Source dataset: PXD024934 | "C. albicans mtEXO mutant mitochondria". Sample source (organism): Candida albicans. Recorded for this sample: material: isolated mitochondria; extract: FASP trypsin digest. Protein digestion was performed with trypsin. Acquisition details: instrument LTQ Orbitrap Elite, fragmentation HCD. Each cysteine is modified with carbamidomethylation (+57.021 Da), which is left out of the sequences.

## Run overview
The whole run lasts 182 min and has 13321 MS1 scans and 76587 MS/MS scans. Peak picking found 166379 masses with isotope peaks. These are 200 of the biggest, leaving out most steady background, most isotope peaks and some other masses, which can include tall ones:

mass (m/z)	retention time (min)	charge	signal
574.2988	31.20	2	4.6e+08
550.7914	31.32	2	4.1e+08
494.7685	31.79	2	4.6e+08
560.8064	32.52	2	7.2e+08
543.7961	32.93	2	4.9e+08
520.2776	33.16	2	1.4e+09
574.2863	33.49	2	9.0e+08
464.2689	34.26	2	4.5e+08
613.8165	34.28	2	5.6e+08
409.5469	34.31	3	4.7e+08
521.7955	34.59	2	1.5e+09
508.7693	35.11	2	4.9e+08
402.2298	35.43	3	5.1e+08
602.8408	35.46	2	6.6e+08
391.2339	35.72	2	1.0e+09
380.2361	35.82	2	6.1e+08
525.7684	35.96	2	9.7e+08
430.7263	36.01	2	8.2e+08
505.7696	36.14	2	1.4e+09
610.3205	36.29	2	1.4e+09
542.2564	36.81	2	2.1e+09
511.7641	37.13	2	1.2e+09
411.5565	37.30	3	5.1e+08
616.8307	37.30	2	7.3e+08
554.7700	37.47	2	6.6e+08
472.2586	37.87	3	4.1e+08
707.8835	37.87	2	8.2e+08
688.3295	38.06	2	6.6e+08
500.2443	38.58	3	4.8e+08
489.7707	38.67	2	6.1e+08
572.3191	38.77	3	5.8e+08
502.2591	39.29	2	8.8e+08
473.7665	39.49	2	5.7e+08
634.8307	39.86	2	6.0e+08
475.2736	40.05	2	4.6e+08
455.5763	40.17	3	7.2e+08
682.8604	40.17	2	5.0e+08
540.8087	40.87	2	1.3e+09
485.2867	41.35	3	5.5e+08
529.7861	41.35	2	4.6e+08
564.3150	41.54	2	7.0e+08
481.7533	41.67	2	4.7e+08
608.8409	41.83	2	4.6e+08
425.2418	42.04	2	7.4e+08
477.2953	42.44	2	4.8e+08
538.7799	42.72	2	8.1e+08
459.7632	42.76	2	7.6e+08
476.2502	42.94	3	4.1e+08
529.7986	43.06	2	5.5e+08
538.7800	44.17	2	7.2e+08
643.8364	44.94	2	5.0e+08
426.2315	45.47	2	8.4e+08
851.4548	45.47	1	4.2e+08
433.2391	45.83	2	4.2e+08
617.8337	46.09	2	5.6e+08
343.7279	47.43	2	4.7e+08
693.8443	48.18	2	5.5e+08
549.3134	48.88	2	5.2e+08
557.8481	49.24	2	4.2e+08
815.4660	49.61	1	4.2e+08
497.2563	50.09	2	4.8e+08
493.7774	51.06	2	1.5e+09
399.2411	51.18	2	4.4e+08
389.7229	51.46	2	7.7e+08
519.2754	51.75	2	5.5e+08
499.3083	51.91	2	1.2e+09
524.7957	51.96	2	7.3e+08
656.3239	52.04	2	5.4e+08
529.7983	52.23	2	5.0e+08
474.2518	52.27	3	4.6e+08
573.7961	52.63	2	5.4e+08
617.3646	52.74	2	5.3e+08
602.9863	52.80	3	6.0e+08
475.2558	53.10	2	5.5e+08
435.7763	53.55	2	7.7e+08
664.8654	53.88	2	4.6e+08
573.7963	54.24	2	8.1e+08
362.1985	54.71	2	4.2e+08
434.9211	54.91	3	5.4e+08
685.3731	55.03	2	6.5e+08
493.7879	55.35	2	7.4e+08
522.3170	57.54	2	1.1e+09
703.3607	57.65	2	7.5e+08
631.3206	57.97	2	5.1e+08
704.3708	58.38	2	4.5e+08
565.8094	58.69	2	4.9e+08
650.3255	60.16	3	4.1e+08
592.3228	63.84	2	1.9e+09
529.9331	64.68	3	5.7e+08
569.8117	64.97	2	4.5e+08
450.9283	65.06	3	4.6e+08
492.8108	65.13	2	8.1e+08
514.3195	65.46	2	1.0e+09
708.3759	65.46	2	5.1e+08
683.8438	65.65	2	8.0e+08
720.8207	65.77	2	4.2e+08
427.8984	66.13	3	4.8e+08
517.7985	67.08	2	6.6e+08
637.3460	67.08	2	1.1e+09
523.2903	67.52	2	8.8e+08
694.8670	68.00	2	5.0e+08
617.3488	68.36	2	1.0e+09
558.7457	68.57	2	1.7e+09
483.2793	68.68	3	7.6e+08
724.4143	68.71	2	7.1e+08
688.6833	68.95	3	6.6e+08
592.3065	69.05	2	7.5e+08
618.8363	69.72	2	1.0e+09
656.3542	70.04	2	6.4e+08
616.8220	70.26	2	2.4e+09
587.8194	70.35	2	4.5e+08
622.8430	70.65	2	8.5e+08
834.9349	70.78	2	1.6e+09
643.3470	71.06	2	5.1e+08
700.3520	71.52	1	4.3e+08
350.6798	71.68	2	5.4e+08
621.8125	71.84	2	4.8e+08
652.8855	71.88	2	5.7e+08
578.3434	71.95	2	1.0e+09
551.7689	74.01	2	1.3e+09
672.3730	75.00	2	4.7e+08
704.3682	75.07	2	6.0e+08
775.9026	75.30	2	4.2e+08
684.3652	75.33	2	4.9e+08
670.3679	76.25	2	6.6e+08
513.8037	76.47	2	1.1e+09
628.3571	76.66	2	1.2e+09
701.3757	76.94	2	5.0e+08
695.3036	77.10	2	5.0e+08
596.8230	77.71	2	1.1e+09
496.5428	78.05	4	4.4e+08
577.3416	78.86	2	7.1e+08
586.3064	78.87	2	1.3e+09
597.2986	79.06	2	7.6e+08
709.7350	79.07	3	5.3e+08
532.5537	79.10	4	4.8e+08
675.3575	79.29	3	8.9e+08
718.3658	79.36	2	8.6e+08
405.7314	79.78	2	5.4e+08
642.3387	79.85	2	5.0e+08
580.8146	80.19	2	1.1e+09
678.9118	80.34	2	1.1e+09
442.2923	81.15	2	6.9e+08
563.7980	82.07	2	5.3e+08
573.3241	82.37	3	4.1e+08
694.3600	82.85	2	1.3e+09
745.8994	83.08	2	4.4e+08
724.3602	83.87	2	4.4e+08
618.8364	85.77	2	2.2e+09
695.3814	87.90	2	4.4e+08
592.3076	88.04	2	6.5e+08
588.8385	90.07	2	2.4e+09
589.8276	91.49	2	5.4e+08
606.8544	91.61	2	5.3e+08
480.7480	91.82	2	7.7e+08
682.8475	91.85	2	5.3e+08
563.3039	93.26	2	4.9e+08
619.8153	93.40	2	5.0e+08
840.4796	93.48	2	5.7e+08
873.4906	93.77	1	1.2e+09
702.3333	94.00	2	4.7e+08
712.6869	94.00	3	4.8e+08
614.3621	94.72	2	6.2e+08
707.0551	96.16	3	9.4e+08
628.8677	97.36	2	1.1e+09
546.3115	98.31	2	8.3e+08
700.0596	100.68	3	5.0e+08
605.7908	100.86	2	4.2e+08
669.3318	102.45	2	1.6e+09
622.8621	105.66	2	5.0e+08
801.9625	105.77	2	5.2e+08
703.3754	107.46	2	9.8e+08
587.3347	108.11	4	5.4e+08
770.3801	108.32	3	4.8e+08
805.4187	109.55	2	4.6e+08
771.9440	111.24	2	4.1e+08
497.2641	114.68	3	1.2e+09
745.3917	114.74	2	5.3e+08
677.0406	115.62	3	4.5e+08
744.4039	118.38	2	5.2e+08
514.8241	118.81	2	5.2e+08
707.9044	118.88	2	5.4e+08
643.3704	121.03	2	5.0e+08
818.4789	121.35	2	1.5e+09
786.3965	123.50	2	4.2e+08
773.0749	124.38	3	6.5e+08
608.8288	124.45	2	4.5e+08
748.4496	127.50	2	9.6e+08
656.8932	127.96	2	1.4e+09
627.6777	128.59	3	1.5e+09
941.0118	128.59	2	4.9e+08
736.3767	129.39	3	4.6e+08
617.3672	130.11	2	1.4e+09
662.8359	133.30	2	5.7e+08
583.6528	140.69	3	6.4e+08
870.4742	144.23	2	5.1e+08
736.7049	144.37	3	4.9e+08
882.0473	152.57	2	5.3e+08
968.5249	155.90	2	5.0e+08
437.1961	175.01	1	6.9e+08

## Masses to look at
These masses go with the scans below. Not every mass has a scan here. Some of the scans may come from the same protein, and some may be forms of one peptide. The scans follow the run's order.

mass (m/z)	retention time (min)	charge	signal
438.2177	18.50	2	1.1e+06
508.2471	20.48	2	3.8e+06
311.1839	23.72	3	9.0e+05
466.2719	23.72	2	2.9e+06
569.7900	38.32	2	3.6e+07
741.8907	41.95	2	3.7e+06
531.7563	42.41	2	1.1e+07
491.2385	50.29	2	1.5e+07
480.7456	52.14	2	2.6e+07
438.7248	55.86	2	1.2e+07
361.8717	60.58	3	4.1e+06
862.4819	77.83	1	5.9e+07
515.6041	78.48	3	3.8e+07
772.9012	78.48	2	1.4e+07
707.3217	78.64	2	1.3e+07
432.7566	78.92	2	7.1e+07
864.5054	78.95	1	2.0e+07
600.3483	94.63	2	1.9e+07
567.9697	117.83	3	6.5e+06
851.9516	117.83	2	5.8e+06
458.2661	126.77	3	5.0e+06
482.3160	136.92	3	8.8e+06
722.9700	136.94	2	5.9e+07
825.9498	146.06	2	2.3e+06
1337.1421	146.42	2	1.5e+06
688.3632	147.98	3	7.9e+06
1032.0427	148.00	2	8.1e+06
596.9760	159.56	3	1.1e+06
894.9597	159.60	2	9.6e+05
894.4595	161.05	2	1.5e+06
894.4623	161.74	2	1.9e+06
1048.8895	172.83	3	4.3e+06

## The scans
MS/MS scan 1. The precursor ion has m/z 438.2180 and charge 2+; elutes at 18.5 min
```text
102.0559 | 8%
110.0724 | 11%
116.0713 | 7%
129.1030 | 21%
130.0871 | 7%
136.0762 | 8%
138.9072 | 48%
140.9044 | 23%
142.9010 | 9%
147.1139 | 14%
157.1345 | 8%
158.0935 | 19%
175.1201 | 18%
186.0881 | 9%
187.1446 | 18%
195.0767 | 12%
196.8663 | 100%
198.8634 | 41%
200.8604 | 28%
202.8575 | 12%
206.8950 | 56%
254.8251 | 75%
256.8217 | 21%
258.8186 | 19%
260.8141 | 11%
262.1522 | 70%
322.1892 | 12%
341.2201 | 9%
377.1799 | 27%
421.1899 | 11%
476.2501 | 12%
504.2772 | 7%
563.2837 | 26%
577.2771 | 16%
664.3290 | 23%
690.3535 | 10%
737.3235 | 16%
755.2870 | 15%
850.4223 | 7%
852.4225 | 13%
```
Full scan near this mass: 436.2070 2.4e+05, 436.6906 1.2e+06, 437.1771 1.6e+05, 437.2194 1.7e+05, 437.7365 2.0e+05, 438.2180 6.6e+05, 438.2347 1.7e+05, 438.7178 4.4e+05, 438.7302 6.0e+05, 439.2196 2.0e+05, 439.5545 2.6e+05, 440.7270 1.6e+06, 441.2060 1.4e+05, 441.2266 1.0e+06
Putative IDs:
- NPTSVDSR, confident, 99%
Annotated peaks:
y1 175.1201
y2 262.1522
y3 377.1799
y4 476.2501
y5 563.2837
y6 664.3290
y1-NH3 158.0935
b2-NH3 195.0767

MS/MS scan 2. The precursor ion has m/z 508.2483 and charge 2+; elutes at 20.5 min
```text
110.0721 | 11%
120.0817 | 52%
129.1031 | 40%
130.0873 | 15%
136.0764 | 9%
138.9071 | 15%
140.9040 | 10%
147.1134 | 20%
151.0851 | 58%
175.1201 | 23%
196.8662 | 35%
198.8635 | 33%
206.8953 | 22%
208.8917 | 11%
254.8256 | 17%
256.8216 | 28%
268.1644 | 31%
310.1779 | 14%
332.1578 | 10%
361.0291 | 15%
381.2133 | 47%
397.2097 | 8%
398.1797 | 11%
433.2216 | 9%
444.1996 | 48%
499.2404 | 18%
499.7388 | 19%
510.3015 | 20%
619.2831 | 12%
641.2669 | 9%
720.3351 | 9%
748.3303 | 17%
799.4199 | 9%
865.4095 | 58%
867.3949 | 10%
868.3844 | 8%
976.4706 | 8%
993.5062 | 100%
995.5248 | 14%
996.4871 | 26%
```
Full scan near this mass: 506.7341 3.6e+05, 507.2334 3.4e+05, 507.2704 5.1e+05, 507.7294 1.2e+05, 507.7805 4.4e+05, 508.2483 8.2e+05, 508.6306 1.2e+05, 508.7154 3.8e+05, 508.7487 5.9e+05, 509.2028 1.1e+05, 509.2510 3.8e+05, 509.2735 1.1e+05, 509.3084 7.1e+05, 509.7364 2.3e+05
Putative IDs: no confident match

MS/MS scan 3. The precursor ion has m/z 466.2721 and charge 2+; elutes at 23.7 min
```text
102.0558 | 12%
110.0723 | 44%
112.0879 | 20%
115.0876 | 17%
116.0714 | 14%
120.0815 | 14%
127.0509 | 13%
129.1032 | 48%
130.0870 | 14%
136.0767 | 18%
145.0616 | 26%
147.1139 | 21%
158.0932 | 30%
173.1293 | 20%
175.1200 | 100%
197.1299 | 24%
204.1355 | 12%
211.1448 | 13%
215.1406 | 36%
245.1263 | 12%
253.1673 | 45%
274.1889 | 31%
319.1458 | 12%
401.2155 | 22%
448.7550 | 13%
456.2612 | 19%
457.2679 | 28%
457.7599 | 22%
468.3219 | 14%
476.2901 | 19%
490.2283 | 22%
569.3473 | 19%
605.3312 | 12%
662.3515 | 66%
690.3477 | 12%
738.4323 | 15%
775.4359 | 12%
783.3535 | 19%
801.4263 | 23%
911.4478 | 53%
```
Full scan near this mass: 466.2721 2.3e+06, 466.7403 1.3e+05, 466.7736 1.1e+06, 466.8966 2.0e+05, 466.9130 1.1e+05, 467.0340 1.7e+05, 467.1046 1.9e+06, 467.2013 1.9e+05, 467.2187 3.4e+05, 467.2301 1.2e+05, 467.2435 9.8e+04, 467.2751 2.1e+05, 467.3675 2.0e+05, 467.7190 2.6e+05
Putative IDs:
- LRGELTSR, confident, 99%
Annotated peaks:
y1 175.1200
y4 476.2901
y5 605.3312
y6 662.3515
b4 456.2612
b5 569.3473
y1-NH3 158.0932
y2-NH3 245.1263
y7-NH3 801.4263
y7-NH3 2+ 401.2155
b2-NH3 253.1673
precursor-H2O 2+ 457.2679
precursor-NH3 2+ 457.7599
LT-H2O internal 197.1299
LT internal 215.1406
immonium E 102.0558
immonium R-NH3 112.0879

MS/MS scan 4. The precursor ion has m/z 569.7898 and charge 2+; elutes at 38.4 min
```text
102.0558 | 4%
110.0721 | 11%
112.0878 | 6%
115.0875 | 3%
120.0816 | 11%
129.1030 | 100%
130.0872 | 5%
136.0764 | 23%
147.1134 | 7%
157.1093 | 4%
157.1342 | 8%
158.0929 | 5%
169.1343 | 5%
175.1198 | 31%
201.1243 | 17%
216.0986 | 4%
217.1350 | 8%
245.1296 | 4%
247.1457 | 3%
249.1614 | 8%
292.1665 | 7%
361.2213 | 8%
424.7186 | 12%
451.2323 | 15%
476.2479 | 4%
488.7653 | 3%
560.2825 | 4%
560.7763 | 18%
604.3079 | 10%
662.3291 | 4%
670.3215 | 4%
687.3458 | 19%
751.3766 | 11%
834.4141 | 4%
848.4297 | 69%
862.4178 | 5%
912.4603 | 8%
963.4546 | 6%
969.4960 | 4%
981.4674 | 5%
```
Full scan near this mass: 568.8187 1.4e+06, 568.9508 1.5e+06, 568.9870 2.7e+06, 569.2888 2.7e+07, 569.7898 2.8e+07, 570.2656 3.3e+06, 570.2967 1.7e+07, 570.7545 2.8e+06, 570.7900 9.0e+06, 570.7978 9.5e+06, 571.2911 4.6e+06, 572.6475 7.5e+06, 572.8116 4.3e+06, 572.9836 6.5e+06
Putative IDs:
- RSQLSDFER selected as M+1, confident, 98%
Annotated peaks:
y1 175.1198
y3 451.2323
y8 981.4674
b6 687.3458
b7 834.4141
b8 963.4546
y1-H2O 157.1093
y1-NH3 158.0929
b6-NH3 670.3215
precursor-H2O 2+ 560.2825
precursor-NH3 2+ 560.7763
immonium E 102.0558
immonium R-NH3 112.0878
immonium F 120.0816

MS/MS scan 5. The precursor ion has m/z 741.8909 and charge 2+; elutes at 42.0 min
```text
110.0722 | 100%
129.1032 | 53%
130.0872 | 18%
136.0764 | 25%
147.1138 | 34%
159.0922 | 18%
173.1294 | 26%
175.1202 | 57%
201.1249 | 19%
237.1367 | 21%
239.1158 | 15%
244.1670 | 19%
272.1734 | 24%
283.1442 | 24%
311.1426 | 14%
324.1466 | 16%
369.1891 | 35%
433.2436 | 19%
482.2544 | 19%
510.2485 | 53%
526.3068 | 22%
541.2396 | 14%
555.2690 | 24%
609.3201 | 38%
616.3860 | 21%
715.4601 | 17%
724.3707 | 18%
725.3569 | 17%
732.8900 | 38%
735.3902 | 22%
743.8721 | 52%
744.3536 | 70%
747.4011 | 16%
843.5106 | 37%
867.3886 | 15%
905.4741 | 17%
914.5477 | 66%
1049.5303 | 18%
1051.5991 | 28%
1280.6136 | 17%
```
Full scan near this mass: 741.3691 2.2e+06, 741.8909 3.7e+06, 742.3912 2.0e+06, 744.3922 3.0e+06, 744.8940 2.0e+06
Putative IDs:
- ESNTHAQVLQSIR, confident, 99%
Annotated peaks:
y1 175.1202
y5 616.3860
y6 715.4601
y7 843.5106
y8 914.5477
y9 1051.5991
y9 2+ 526.3068
b8 867.3886
precursor-H2O 2+ 732.8900
immonium H 110.0722

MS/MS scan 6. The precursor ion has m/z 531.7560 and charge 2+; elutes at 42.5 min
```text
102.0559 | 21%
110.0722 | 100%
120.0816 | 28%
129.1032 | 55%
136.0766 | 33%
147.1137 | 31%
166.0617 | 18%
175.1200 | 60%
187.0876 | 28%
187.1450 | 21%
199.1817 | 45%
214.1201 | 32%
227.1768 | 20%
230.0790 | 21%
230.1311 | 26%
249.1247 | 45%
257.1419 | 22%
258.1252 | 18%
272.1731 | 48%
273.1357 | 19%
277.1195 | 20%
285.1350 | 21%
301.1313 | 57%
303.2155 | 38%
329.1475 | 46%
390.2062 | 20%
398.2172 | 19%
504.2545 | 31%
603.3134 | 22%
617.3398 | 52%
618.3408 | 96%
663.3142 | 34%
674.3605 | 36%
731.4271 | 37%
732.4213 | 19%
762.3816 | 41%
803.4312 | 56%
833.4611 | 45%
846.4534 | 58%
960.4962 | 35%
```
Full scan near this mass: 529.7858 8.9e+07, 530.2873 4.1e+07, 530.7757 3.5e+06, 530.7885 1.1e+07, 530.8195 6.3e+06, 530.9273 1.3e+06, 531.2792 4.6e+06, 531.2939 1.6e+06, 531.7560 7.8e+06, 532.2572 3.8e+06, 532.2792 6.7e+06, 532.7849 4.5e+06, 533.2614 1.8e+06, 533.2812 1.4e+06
Putative IDs:
- YHVFDEPR, confident, 99%
Annotated peaks:
y1 175.1200
y2 272.1731
y5 663.3142
y6 762.3816
b2 301.1313
a2 273.1357
immonium E 102.0559
immonium H 110.0722
immonium F 120.0816
immonium Y 136.0766

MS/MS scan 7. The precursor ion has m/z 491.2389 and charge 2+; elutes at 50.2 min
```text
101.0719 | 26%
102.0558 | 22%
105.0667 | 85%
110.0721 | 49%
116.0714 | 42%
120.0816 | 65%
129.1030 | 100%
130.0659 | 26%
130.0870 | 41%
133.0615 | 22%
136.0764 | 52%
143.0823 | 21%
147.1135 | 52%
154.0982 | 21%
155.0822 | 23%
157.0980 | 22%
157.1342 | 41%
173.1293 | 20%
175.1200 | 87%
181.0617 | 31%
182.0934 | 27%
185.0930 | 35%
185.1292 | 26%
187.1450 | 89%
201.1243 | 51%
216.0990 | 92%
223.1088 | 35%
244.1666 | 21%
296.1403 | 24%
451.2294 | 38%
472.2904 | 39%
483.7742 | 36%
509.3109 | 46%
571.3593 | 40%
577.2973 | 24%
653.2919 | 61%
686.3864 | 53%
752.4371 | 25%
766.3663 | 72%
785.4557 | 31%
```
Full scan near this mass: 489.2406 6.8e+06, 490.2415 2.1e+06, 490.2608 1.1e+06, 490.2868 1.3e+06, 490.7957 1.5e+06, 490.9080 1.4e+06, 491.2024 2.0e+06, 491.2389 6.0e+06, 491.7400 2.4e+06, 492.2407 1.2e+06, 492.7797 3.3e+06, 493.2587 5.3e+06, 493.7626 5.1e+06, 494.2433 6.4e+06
Putative IDs:
- SQLSDFER, confident, 98%
Annotated peaks:
y1 175.1200
y3 451.2294
y5 653.2919
b2 216.0990
immonium Q 101.0719
immonium E 102.0558
immonium F 120.0816

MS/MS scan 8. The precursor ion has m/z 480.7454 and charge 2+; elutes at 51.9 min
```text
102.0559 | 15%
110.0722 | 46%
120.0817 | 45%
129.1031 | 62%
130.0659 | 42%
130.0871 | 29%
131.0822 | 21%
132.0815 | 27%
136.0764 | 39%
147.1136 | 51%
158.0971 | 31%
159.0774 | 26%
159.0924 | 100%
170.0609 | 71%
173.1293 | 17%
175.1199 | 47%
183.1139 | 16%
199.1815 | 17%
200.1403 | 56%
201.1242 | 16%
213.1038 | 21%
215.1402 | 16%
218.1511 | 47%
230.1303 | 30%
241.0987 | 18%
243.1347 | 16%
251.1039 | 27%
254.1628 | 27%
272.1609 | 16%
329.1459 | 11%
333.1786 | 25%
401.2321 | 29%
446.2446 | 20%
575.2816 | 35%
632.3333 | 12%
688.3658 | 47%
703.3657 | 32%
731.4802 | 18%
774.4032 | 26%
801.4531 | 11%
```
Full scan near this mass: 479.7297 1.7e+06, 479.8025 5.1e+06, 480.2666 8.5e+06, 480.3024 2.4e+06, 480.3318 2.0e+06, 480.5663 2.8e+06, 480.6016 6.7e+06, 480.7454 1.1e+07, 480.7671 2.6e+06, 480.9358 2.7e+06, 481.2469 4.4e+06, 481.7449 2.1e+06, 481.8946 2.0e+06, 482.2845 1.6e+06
Putative IDs:
- WAAADIDAK, confident, 99%
Annotated peaks:
y1 147.1136
y2 218.1511
y3 333.1786
y6 632.3333
y7 703.3657
y8 774.4032
y1-H2O 129.1031
y1-NH3 130.0871
y2-H2O 200.1403
y2-NH3 201.1242
a2 230.1303
AAAD internal 329.1459
immonium W 159.0924

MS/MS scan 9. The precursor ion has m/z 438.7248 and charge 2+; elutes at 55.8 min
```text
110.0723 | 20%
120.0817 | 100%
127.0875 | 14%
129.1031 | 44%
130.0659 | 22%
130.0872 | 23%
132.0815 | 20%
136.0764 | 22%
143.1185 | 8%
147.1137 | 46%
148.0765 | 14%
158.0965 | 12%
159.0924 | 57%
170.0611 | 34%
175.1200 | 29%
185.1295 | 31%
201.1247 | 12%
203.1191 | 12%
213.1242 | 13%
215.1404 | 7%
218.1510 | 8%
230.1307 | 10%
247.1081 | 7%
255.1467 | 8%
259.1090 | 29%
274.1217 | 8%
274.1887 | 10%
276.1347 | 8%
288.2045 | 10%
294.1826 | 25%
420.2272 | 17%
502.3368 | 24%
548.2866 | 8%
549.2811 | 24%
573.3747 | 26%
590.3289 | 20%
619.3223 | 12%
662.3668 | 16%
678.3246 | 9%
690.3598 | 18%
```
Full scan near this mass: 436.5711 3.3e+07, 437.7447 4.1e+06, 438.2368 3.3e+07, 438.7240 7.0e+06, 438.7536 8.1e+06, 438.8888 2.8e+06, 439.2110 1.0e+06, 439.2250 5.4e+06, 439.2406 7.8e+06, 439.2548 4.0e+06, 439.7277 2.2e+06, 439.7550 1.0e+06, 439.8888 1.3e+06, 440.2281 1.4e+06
Putative IDs:
- WAASGWAK, confident, 99%
Annotated peaks:
y1 147.1137
y2 218.1510
y5 548.2866
y6 619.3223
y7 690.3598
y1-H2O 129.1031
y1-NH3 130.0872
y2-NH3 201.1247
a2 230.1307
immonium W 159.0924

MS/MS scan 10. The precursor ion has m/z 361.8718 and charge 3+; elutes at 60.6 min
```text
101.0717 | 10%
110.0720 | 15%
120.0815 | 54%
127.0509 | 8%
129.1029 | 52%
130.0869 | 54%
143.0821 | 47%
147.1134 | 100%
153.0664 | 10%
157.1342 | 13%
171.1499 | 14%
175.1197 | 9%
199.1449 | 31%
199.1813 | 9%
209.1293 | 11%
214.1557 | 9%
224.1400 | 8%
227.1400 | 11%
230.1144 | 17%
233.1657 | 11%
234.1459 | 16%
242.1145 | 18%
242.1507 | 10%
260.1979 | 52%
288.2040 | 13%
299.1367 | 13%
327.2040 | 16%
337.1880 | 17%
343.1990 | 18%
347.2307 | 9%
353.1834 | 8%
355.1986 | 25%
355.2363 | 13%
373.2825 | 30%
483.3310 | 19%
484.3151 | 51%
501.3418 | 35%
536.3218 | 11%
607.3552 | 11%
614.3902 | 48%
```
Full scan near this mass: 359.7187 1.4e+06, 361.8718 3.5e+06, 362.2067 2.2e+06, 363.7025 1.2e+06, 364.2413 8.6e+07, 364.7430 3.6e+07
Putative IDs:
- HTWGAALLSK, leaning, 65%
- FSNKAFNKK, doubtful, 15%
- none of these, doubtful, 20%
The evidence is split between these peptides.
Annotated peaks under the best match:
y1 147.1134
y2 234.1459
y3 347.2307
y1-H2O 129.1029
y1-NH3 130.0869
immonium H 110.0720

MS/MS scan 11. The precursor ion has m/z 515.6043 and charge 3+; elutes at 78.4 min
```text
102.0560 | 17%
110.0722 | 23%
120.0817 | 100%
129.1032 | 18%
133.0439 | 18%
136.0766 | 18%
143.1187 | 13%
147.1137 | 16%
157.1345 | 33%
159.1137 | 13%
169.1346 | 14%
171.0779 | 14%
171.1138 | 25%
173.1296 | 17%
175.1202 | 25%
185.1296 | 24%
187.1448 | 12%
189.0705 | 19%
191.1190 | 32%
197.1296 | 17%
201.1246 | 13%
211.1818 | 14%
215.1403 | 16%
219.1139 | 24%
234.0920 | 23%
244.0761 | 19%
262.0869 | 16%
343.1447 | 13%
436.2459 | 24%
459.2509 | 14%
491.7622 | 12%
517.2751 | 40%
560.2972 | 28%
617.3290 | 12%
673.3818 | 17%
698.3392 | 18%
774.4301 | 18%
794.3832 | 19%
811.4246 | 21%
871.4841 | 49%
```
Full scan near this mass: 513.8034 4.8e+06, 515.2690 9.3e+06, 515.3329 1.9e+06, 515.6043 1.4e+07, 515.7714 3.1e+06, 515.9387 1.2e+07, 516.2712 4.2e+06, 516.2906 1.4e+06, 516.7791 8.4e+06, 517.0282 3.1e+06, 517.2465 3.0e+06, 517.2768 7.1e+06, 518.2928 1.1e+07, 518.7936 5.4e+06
Putative IDs:
- CTVALEPTLTHFR, confident, 99%
Annotated peaks:
y1 175.1202
y3 459.2509
y4 560.2972
y5 673.3818
y6 774.4301
y7 871.4841
y7 2+ 436.2459
b2 262.0869
y8-H2O 2+ 491.7622
b2-H2O 244.0761
b3-H2O 343.1447
a1 133.0439
a2 234.0920
VA-CO internal 143.1187
AL-CO internal 157.1345
VA internal 171.1138
TV-CO internal 173.1296
AL internal 185.1296
TL-CO internal 187.1448
TL-H2O internal 197.1296
TV internal 201.1246
TL internal 215.1403
immonium E 102.0560
immonium H 110.0722
immonium F 120.0817

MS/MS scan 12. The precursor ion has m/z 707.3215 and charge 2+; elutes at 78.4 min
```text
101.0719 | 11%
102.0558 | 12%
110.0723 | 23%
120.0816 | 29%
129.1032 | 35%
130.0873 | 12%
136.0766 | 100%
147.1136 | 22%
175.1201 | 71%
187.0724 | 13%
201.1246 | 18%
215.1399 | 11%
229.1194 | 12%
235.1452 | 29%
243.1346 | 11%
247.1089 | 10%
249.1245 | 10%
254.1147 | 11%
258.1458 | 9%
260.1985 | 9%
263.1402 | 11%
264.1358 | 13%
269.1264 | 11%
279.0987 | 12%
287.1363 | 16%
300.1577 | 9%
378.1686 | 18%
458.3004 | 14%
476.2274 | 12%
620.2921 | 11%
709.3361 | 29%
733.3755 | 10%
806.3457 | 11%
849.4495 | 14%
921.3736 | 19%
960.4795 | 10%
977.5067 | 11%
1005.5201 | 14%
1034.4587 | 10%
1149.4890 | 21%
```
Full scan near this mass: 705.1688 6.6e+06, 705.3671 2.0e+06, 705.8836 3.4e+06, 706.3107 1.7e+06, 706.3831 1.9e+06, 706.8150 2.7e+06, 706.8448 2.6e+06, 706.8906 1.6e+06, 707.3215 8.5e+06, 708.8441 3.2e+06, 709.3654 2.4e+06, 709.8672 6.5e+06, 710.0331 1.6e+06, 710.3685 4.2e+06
Putative IDs:
- VYDIDNTDWDR selected as M+2, fairly confident, 90%
Annotated peaks:
y1 175.1201
y3 476.2274
y6 806.3457
y7 921.3736
y8 1034.4587
y9 1149.4890
b2 263.1402
b3 378.1686
a2 235.1452
DI-CO internal 201.1246
DI internal 229.1194
YD internal 279.0987
immonium Y 136.0766

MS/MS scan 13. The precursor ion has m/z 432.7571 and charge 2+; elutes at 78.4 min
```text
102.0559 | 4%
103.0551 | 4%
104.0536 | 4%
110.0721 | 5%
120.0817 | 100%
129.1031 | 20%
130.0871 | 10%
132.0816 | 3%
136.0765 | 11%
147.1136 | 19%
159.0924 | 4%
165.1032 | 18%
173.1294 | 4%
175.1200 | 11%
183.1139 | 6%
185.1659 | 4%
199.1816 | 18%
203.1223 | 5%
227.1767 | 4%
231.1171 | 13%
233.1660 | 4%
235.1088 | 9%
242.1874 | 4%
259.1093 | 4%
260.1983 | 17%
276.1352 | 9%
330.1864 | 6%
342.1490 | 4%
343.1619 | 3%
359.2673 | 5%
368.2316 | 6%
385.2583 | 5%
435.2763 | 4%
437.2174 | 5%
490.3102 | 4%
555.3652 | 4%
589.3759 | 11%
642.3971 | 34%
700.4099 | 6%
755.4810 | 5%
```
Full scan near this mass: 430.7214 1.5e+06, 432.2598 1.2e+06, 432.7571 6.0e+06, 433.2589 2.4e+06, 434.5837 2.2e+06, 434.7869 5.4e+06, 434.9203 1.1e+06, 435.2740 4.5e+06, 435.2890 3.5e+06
Putative IDs:
- FQVMVLK, confident, 99%
Annotated peaks:
y1 147.1136
y2 260.1983
y3 359.2673
y4 490.3102
y5 589.3759
b2 276.1352
y1-H2O 129.1031
y1-NH3 130.0871
y2-H2O 242.1874
y6-NH3 700.4099
b2-NH3 259.1093
VM-CO internal 203.1223
VM internal 231.1171
VMV internal 330.1864
immonium M 104.0536
immonium F 120.0817

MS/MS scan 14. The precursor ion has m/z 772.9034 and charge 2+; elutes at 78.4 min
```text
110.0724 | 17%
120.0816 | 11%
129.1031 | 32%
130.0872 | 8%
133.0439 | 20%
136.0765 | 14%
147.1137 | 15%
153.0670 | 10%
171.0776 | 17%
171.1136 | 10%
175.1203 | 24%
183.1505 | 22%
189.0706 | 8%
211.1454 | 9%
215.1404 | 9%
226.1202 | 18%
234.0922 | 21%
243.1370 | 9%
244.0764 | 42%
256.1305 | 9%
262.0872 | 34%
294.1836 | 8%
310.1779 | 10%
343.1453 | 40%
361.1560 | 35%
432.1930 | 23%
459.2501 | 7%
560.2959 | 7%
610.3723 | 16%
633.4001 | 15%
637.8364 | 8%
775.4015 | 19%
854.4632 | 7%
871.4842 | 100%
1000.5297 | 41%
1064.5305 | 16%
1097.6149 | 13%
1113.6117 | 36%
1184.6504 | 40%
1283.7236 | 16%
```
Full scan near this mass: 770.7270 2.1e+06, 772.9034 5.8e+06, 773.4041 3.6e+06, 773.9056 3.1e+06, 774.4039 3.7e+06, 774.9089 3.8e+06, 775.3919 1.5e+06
Same neutral mass as scan 11, at another charge and at about the same time. The peaks in common include scan 11's b2, y1, y3, y4 and y7.
Putative IDs:
- CTVALEPTLTHFR, confident, 99%
Annotated peaks:
y1 175.1203
y3 459.2501
y4 560.2959
y7 871.4842
y8 1000.5297
y9 1113.6117
y10 1184.6504
y11 1283.7236
b2 262.0872
b3 361.1560
b4 432.1930
y7-NH3 854.4632
b2-H2O 244.0764
b3-H2O 343.1453
a1 133.0439
a2 234.0922
VA internal 171.1136
TL internal 215.1404
LE internal 243.1370
immonium H 110.0724
immonium F 120.0816

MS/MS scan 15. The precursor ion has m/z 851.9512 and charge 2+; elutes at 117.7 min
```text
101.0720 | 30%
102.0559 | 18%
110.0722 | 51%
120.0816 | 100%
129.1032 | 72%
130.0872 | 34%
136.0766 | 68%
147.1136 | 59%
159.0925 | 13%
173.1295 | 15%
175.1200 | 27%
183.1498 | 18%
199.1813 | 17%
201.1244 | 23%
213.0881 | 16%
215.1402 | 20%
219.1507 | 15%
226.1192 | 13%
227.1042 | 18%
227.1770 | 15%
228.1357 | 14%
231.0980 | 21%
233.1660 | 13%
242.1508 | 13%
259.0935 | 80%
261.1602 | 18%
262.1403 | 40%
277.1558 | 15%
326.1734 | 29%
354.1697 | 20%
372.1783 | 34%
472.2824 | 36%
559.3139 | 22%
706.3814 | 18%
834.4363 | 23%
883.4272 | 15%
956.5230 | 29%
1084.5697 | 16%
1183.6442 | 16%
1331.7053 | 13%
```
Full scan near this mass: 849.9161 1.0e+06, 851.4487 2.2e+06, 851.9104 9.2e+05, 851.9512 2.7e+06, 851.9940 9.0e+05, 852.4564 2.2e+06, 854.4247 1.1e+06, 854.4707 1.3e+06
Putative IDs:
- EEIFVQHLFSPIDK selected as M+1, confident, 99%
Annotated peaks:
y1 147.1136
y2 262.1403
y4 472.2824
y5 559.3139
y6 706.3814
y8 956.5230
y9 1084.5697
y10 1183.6442
b2 259.0935
b3 372.1783
b7 883.4272
y1-H2O 129.1032
y1-NH3 130.0872
b3-H2O 354.1697
a1 102.0559
a2 231.0980
VQ internal 228.1357
IF-CO internal 233.1660
IF internal 261.1602
PID internal 326.1734
immonium Q 101.0720
immonium H 110.0722
immonium F 120.0816

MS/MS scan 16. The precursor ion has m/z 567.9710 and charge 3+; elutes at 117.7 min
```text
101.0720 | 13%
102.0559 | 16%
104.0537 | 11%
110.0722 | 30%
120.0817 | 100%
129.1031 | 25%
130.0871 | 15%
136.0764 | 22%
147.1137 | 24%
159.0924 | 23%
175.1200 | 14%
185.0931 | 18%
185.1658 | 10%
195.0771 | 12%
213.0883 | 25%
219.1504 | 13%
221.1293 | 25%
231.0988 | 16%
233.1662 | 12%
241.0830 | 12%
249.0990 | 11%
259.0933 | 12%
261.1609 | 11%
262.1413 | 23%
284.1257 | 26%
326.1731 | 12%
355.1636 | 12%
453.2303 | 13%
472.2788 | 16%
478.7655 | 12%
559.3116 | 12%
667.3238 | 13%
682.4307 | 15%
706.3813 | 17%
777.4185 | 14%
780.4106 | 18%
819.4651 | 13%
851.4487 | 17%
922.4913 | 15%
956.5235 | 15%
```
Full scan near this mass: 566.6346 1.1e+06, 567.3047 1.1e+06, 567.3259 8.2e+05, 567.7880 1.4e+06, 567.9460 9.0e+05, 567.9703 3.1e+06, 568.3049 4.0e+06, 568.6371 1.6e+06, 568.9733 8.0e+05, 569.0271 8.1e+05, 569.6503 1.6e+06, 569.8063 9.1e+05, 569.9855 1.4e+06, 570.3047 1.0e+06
Putative IDs:
- EEIFVQHLFSPIDK, confident, 99%
Annotated peaks:
y1 147.1137
y2 262.1413
y4 472.2788
y5 559.3116
y6 706.3813
y7 819.4651
y8 956.5235
y8 2+ 478.7655
b2 259.0933
y1-H2O 129.1031
y1-NH3 130.0871
b2-H2O 241.0830
a1 102.0559
a2 231.0988
precursor 2+ 851.4487
SP internal 185.0931
IF-CO internal 233.1662
IF internal 261.1609
PID internal 326.1731
immonium Q 101.0720
immonium H 110.0722
immonium F 120.0817

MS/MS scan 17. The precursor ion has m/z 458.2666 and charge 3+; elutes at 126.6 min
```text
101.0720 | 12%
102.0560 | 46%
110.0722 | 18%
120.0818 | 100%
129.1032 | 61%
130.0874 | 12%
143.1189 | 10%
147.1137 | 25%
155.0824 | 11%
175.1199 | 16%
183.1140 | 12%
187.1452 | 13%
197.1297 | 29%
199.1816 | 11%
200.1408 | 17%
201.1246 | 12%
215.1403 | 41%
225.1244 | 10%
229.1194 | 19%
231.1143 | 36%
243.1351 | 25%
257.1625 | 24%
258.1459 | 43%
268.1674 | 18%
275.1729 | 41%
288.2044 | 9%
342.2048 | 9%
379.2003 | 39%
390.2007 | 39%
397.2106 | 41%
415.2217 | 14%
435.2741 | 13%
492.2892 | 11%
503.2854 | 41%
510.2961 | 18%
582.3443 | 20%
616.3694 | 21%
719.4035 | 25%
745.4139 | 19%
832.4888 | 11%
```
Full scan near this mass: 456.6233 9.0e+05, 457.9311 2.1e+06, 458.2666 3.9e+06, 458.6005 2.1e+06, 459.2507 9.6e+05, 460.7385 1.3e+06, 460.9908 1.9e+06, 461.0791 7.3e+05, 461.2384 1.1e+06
Putative IDs:
- ELATIVEIIDQK selected as M+1, confident, 99%
Annotated peaks:
y1 147.1137
y2 275.1729
y3 390.2007
y4 503.2854
y5 616.3694
y6 745.4139
b2 243.1351
b4 415.2217
y1-H2O 129.1032
y1-NH3 130.0874
y2-H2O 257.1625
y2-NH3 258.1459
b2-H2O 225.1244
b4-H2O 397.2106
b5-H2O 510.2961
a1 102.0560
a2 215.1403
VE-CO internal 201.1246
VE internal 229.1194
IVE internal 342.2048
immonium Q 101.0720

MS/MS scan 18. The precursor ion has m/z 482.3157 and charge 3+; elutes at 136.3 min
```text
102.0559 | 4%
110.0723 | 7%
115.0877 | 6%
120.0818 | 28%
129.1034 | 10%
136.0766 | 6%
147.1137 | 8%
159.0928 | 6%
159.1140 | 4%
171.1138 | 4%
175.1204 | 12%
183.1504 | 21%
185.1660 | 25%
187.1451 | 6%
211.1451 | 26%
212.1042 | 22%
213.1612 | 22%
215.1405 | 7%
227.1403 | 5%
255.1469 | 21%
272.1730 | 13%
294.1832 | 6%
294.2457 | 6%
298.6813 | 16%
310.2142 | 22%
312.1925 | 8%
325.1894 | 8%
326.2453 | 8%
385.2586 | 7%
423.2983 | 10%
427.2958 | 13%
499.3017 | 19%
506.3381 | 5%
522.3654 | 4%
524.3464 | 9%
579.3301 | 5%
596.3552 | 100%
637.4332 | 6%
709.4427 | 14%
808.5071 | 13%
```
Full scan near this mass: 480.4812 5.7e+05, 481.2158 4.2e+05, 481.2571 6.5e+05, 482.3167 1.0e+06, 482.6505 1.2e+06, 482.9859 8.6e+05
Putative IDs:
- IVLTPIVLPNLPR, confident, 99%
Annotated peaks:
y1 175.1204
y2 272.1730
y3 385.2586
y4 499.3017
y5 596.3552
y5 2+ 298.6813
y6 709.4427
y7 808.5071
b2 213.1612
b3 326.2453
b4 427.2958
b5 524.3464
b6 637.4332
y2-NH3 255.1469
y5-NH3 579.3301
b5-H2O 506.3381
a2 185.1660
PI-CO internal 183.1504
LT-CO internal 187.1451
PI internal 211.1451
PN internal 212.1042
LT internal 215.1405
LTP-H2O internal 294.1832
PIV internal 310.2142
LTP internal 312.1925
LPN internal 325.1894
PIVL internal 423.2983

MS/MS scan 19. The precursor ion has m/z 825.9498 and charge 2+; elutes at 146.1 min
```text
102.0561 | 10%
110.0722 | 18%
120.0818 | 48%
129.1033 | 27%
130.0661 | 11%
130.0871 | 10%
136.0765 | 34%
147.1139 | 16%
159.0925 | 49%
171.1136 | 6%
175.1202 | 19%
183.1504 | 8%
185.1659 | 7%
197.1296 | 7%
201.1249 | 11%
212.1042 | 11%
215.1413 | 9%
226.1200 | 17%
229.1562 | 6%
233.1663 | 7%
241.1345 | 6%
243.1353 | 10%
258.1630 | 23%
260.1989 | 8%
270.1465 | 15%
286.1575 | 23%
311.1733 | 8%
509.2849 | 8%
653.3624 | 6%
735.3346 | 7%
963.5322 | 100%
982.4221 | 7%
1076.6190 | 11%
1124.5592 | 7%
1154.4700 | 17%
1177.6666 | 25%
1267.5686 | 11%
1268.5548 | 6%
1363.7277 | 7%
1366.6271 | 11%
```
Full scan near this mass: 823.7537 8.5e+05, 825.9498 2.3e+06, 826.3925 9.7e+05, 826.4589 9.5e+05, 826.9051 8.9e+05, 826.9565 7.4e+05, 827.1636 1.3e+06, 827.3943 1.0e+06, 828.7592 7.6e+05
Putative IDs:
- SSLWTIPNVLTYTR, fairly confident, 90%
Annotated peaks:
y1 175.1202
y5 653.3624
y8 963.5322
y9 1076.6190
y10 1177.6666
b3-H2O 270.1465
TI-H2O internal 197.1296
SL internal 201.1249
PN internal 212.1042
TI internal 215.1413
PNV internal 311.1733
immonium Y 136.0765
immonium W 159.0925

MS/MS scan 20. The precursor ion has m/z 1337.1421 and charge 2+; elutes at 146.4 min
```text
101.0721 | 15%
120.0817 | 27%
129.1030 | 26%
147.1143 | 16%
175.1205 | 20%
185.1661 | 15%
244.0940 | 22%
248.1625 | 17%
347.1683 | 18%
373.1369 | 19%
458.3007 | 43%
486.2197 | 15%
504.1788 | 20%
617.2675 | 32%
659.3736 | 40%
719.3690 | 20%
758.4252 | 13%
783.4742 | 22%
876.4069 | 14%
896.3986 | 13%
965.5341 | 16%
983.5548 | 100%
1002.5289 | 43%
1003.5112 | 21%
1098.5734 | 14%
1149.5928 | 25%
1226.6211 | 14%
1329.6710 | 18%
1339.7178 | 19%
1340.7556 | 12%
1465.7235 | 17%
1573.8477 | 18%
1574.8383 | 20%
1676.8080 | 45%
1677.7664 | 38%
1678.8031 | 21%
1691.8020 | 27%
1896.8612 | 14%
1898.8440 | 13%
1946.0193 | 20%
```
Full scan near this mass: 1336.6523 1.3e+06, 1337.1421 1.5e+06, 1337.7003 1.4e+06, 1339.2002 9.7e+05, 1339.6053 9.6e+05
Putative IDs:
- IVQNSSFGYPDEWFPSVSATIGDR selected as M+1, fairly confident, 85%
- none of these, doubtful, 15%
Annotated peaks:
y1 175.1205
y3 347.1683
y7 719.3690
y10 1002.5289
y11 1149.5928
y15 1676.8080
y17 1896.8612
a2 185.1661
immonium Q 101.0721
immonium F 120.0817

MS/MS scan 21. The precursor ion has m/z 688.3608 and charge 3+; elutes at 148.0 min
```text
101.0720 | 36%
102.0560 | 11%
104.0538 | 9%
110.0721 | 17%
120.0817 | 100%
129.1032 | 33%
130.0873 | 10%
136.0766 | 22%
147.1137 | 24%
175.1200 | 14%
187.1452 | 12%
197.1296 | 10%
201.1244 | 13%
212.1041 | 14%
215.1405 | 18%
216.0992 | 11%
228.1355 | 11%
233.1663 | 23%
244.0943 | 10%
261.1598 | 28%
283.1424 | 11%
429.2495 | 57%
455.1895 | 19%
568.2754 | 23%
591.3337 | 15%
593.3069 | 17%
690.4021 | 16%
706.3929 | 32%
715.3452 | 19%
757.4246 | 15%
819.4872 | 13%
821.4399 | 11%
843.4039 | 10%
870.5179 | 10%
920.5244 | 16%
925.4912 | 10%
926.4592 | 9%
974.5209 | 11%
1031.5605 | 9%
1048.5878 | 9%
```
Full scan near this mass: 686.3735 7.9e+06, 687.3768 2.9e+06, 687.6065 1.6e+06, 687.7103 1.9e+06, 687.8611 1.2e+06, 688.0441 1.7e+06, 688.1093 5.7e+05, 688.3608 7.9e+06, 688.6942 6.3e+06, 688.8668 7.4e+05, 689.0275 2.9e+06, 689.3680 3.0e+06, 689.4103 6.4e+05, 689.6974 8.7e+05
Putative IDs:
- TSHELFQTAQTILNNFAK, confident, 99%
Annotated peaks:
y1 147.1137
y5 593.3069
y6 706.3929
y8 920.5244
y9 1048.5878
b4 455.1895
b5 568.2754
b6 715.3452
b7 843.4039
y1-H2O 129.1032
y1-NH3 130.0873
y2-NH3 201.1244
y9-NH3 1031.5605
TI-CO internal 187.1452
TI-H2O internal 197.1296
TI internal 215.1405
LN internal 228.1355
LF-CO internal 233.1663
LF internal 261.1598
immonium Q 101.0720
immonium E 102.0560
immonium H 110.0721
immonium F 120.0817

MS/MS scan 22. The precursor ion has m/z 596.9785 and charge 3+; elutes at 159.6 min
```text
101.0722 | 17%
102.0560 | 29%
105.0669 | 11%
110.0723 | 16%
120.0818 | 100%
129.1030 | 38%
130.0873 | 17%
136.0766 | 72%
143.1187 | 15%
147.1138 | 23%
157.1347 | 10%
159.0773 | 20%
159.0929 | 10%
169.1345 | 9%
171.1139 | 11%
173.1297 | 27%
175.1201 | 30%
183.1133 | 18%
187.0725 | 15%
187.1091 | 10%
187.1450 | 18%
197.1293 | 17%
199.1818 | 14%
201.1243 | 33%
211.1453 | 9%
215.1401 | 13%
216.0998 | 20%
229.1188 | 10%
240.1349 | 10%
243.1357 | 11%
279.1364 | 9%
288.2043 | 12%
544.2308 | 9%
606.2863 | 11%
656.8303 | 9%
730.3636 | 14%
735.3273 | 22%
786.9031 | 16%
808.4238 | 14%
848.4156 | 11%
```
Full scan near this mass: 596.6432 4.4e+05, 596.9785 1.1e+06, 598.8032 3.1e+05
Putative IDs:
- DAEIDIIGLLESDTQR selected as M+1, fairly confident, 90%
Annotated peaks:
y1 175.1201
y5 606.2863
y6 735.3273
y7 848.4156
b2 187.0725
b5 544.2308
a2 159.0773
immonium Q 101.0722
immonium E 102.0560

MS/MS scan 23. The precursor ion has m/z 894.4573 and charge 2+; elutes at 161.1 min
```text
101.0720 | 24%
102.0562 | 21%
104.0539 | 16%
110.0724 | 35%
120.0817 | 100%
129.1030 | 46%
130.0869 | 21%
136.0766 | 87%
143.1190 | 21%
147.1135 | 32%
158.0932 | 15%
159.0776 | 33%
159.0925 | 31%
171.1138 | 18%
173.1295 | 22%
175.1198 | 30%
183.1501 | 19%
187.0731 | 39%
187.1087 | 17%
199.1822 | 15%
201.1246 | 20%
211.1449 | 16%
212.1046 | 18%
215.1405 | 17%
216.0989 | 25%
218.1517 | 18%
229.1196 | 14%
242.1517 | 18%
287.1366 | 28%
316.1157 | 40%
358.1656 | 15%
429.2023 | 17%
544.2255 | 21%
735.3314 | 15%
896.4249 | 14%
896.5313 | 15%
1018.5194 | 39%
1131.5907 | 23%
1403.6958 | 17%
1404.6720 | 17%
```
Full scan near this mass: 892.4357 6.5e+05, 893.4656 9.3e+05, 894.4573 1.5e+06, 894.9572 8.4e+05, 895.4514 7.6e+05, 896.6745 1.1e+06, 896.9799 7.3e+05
Putative IDs:
- DAEIDIIGLLESDTQR, confident, 99%
Annotated peaks:
y1 175.1198
y6 735.3314
y9 1018.5194
y10 1131.5907
b2 187.0731
b3 316.1157
b4 429.2023
b5 544.2255
y1-NH3 158.0932
a2 159.0776
EID internal 358.1656
immonium Q 101.0720
immonium E 102.0562

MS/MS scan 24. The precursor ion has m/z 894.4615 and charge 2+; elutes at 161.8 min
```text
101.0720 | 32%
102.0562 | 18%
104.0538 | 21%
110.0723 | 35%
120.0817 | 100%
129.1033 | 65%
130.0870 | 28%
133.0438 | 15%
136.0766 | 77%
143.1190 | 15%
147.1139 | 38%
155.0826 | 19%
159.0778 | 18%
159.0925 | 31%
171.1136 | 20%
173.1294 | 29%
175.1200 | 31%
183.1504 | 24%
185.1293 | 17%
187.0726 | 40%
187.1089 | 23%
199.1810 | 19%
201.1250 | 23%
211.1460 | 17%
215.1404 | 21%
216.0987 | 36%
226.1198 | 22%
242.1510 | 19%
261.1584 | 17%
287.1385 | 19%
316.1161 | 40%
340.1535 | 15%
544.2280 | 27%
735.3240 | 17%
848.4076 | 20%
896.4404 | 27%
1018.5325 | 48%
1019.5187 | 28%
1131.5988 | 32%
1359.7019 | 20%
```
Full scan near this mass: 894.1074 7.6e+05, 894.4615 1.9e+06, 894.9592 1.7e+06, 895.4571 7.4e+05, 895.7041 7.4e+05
The same precursor as scan 23. Recurring here: scan 23's b2, b3, b5, y1, y6, y9 and y10.
Putative IDs:
- DAEIDIIGLLESDTQR, confident, 99%
Annotated peaks:
y1 175.1200
y6 735.3240
y7 848.4076
y9 1018.5325
y10 1131.5988
y12 1359.7019
b2 187.0726
b3 316.1161
b5 544.2280
a2 159.0778
immonium Q 101.0720
immonium E 102.0562

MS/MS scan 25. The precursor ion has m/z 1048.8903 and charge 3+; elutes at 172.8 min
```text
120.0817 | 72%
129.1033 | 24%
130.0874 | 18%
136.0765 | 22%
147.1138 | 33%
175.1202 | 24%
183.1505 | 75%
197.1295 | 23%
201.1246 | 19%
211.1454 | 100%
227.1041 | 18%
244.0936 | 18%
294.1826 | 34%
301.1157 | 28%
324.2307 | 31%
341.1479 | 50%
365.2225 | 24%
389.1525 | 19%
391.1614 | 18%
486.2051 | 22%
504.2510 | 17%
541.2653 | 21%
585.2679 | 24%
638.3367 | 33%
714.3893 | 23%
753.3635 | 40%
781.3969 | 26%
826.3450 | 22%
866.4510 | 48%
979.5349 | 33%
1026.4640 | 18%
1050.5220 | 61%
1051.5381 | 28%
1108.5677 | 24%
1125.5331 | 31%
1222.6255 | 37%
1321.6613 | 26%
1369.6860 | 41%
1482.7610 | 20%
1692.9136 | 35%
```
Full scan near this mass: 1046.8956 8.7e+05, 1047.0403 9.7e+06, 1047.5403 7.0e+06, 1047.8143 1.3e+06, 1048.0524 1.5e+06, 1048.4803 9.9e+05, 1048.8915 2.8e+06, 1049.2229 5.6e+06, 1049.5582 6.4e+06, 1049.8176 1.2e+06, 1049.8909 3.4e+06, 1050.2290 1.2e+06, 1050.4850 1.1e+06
Putative IDs:
- LSPENPICDVITLPIIFNEIIDCLAFK, confident, 99%
Annotated peaks:
y1 147.1138
y2 294.1826
y3 365.2225
y5 638.3367
y6 753.3635
y7 866.4510
y8 979.5349
y9 1108.5677
y10 1222.6255
y11 1369.6860
y14 1692.9136
b2 201.1246
b5 541.2653
b9 1026.4640
b10 1125.5331
y1-H2O 129.1033
y1-NH3 130.0874
b12-H2O 1321.6613
PI-CO internal 183.1505
PI internal 211.1454
PE internal 227.1041
EN internal 244.0936
LPI internal 324.2307
PEN internal 341.1479
ICD internal 389.1525
FNE internal 391.1614
PICD internal 486.2051
IFNE internal 504.2510
PIIFNE internal 714.3893
immonium F 120.0817

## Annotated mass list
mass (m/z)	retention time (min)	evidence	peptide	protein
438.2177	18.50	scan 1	NPTSVDSR	CWH43
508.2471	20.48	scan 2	no label	-
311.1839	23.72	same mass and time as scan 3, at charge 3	LRGELTSR	Mtf2-like C-terminal domain-containing protein (A0A1D8PEF5)
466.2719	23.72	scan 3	LRGELTSR	Mtf2-like C-terminal domain-containing protein (A0A1D8PEF5)
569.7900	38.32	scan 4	RSQLSDFER selected as M+1	RPL14
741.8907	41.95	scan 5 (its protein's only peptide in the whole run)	ESNTHAQVLQSIR	Uncharacterized protein (A0A1D8PH86) (rests on one peptide)
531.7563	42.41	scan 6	YHVFDEPR	CWH43
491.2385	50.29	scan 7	SQLSDFER	RPL14
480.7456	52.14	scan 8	WAAADIDAK	RPL14
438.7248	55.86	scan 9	WAASGWAK	RPL14
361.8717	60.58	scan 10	HTWGAALLSK (uncertain)	CWH43, if the peptide is right
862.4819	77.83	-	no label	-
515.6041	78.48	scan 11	CTVALEPTLTHFR	Mtf2-like C-terminal domain-containing protein (A0A1D8PEF5)
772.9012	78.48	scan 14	CTVALEPTLTHFR	Mtf2-like C-terminal domain-containing protein (A0A1D8PEF5)
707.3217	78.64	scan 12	VYDIDNTDWDR selected as M+2	CWH43
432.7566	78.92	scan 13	FQVMVLK	RPL14
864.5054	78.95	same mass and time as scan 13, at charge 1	FQVMVLK	RPL14
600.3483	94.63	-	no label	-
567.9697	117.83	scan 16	EEIFVQHLFSPIDK	Mtf2-like C-terminal domain-containing protein (A0A1D8PEF5)
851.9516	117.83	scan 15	EEIFVQHLFSPIDK selected as M+1	Mtf2-like C-terminal domain-containing protein (A0A1D8PEF5)
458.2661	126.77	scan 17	ELATIVEIIDQK selected as M+1	RPL14
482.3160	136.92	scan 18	IVLTPIVLPNLPR	RPL14
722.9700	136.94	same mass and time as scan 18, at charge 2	IVLTPIVLPNLPR	RPL14
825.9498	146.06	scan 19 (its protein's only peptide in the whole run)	SSLWTIPNVLTYTR	Cardiolipin synthase (Q5AB72) (rests on one peptide)
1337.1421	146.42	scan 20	IVQNSSFGYPDEWFPSVSATIGDR selected as M+1	CWH43
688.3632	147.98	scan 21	TSHELFQTAQTILNNFAK	Mtf2-like C-terminal domain-containing protein (A0A1D8PEF5)
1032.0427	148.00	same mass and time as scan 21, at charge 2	TSHELFQTAQTILNNFAK	Mtf2-like C-terminal domain-containing protein (A0A1D8PEF5)
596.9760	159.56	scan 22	DAEIDIIGLLESDTQR selected as M+1	CWH43
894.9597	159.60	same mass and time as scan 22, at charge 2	DAEIDIIGLLESDTQR selected as M+1	CWH43
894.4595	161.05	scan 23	DAEIDIIGLLESDTQR	CWH43
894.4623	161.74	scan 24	DAEIDIIGLLESDTQR	CWH43
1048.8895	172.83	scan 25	LSPENPICDVITLPIIFNEIIDCLAFK	Mtf2-like C-terminal domain-containing protein (A0A1D8PEF5)

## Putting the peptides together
- Scans 1, 6, 12, 20, 22, 23 and 24: 5 peptides of Cwh43p (CWH43, A0A1D8PRY4). These scans cover residues 5-12, 61-84, 739-754, 884-894 and 974-981 of its 1022 residues. Scan 10 may belong here too.
- Scans 3, 11, 14, 15, 16, 21 and 25: 5 peptides of Mtf2-like C-terminal domain-containing protein (CAALFM_C108630WA, A0A1D8PEF5). These scans cover residues 186-206, 210-227, 254-267 and 287-313 of its 445 residues.
- Scans 4, 7, 8, 9, 13, 17 and 18: 7 peptides of Large ribosomal subunit protein eL14 (RPL14, A0A1D8PFL9). These scans cover residues 25-36, 55-67, 78-94 and 102-117 of its 131 residues.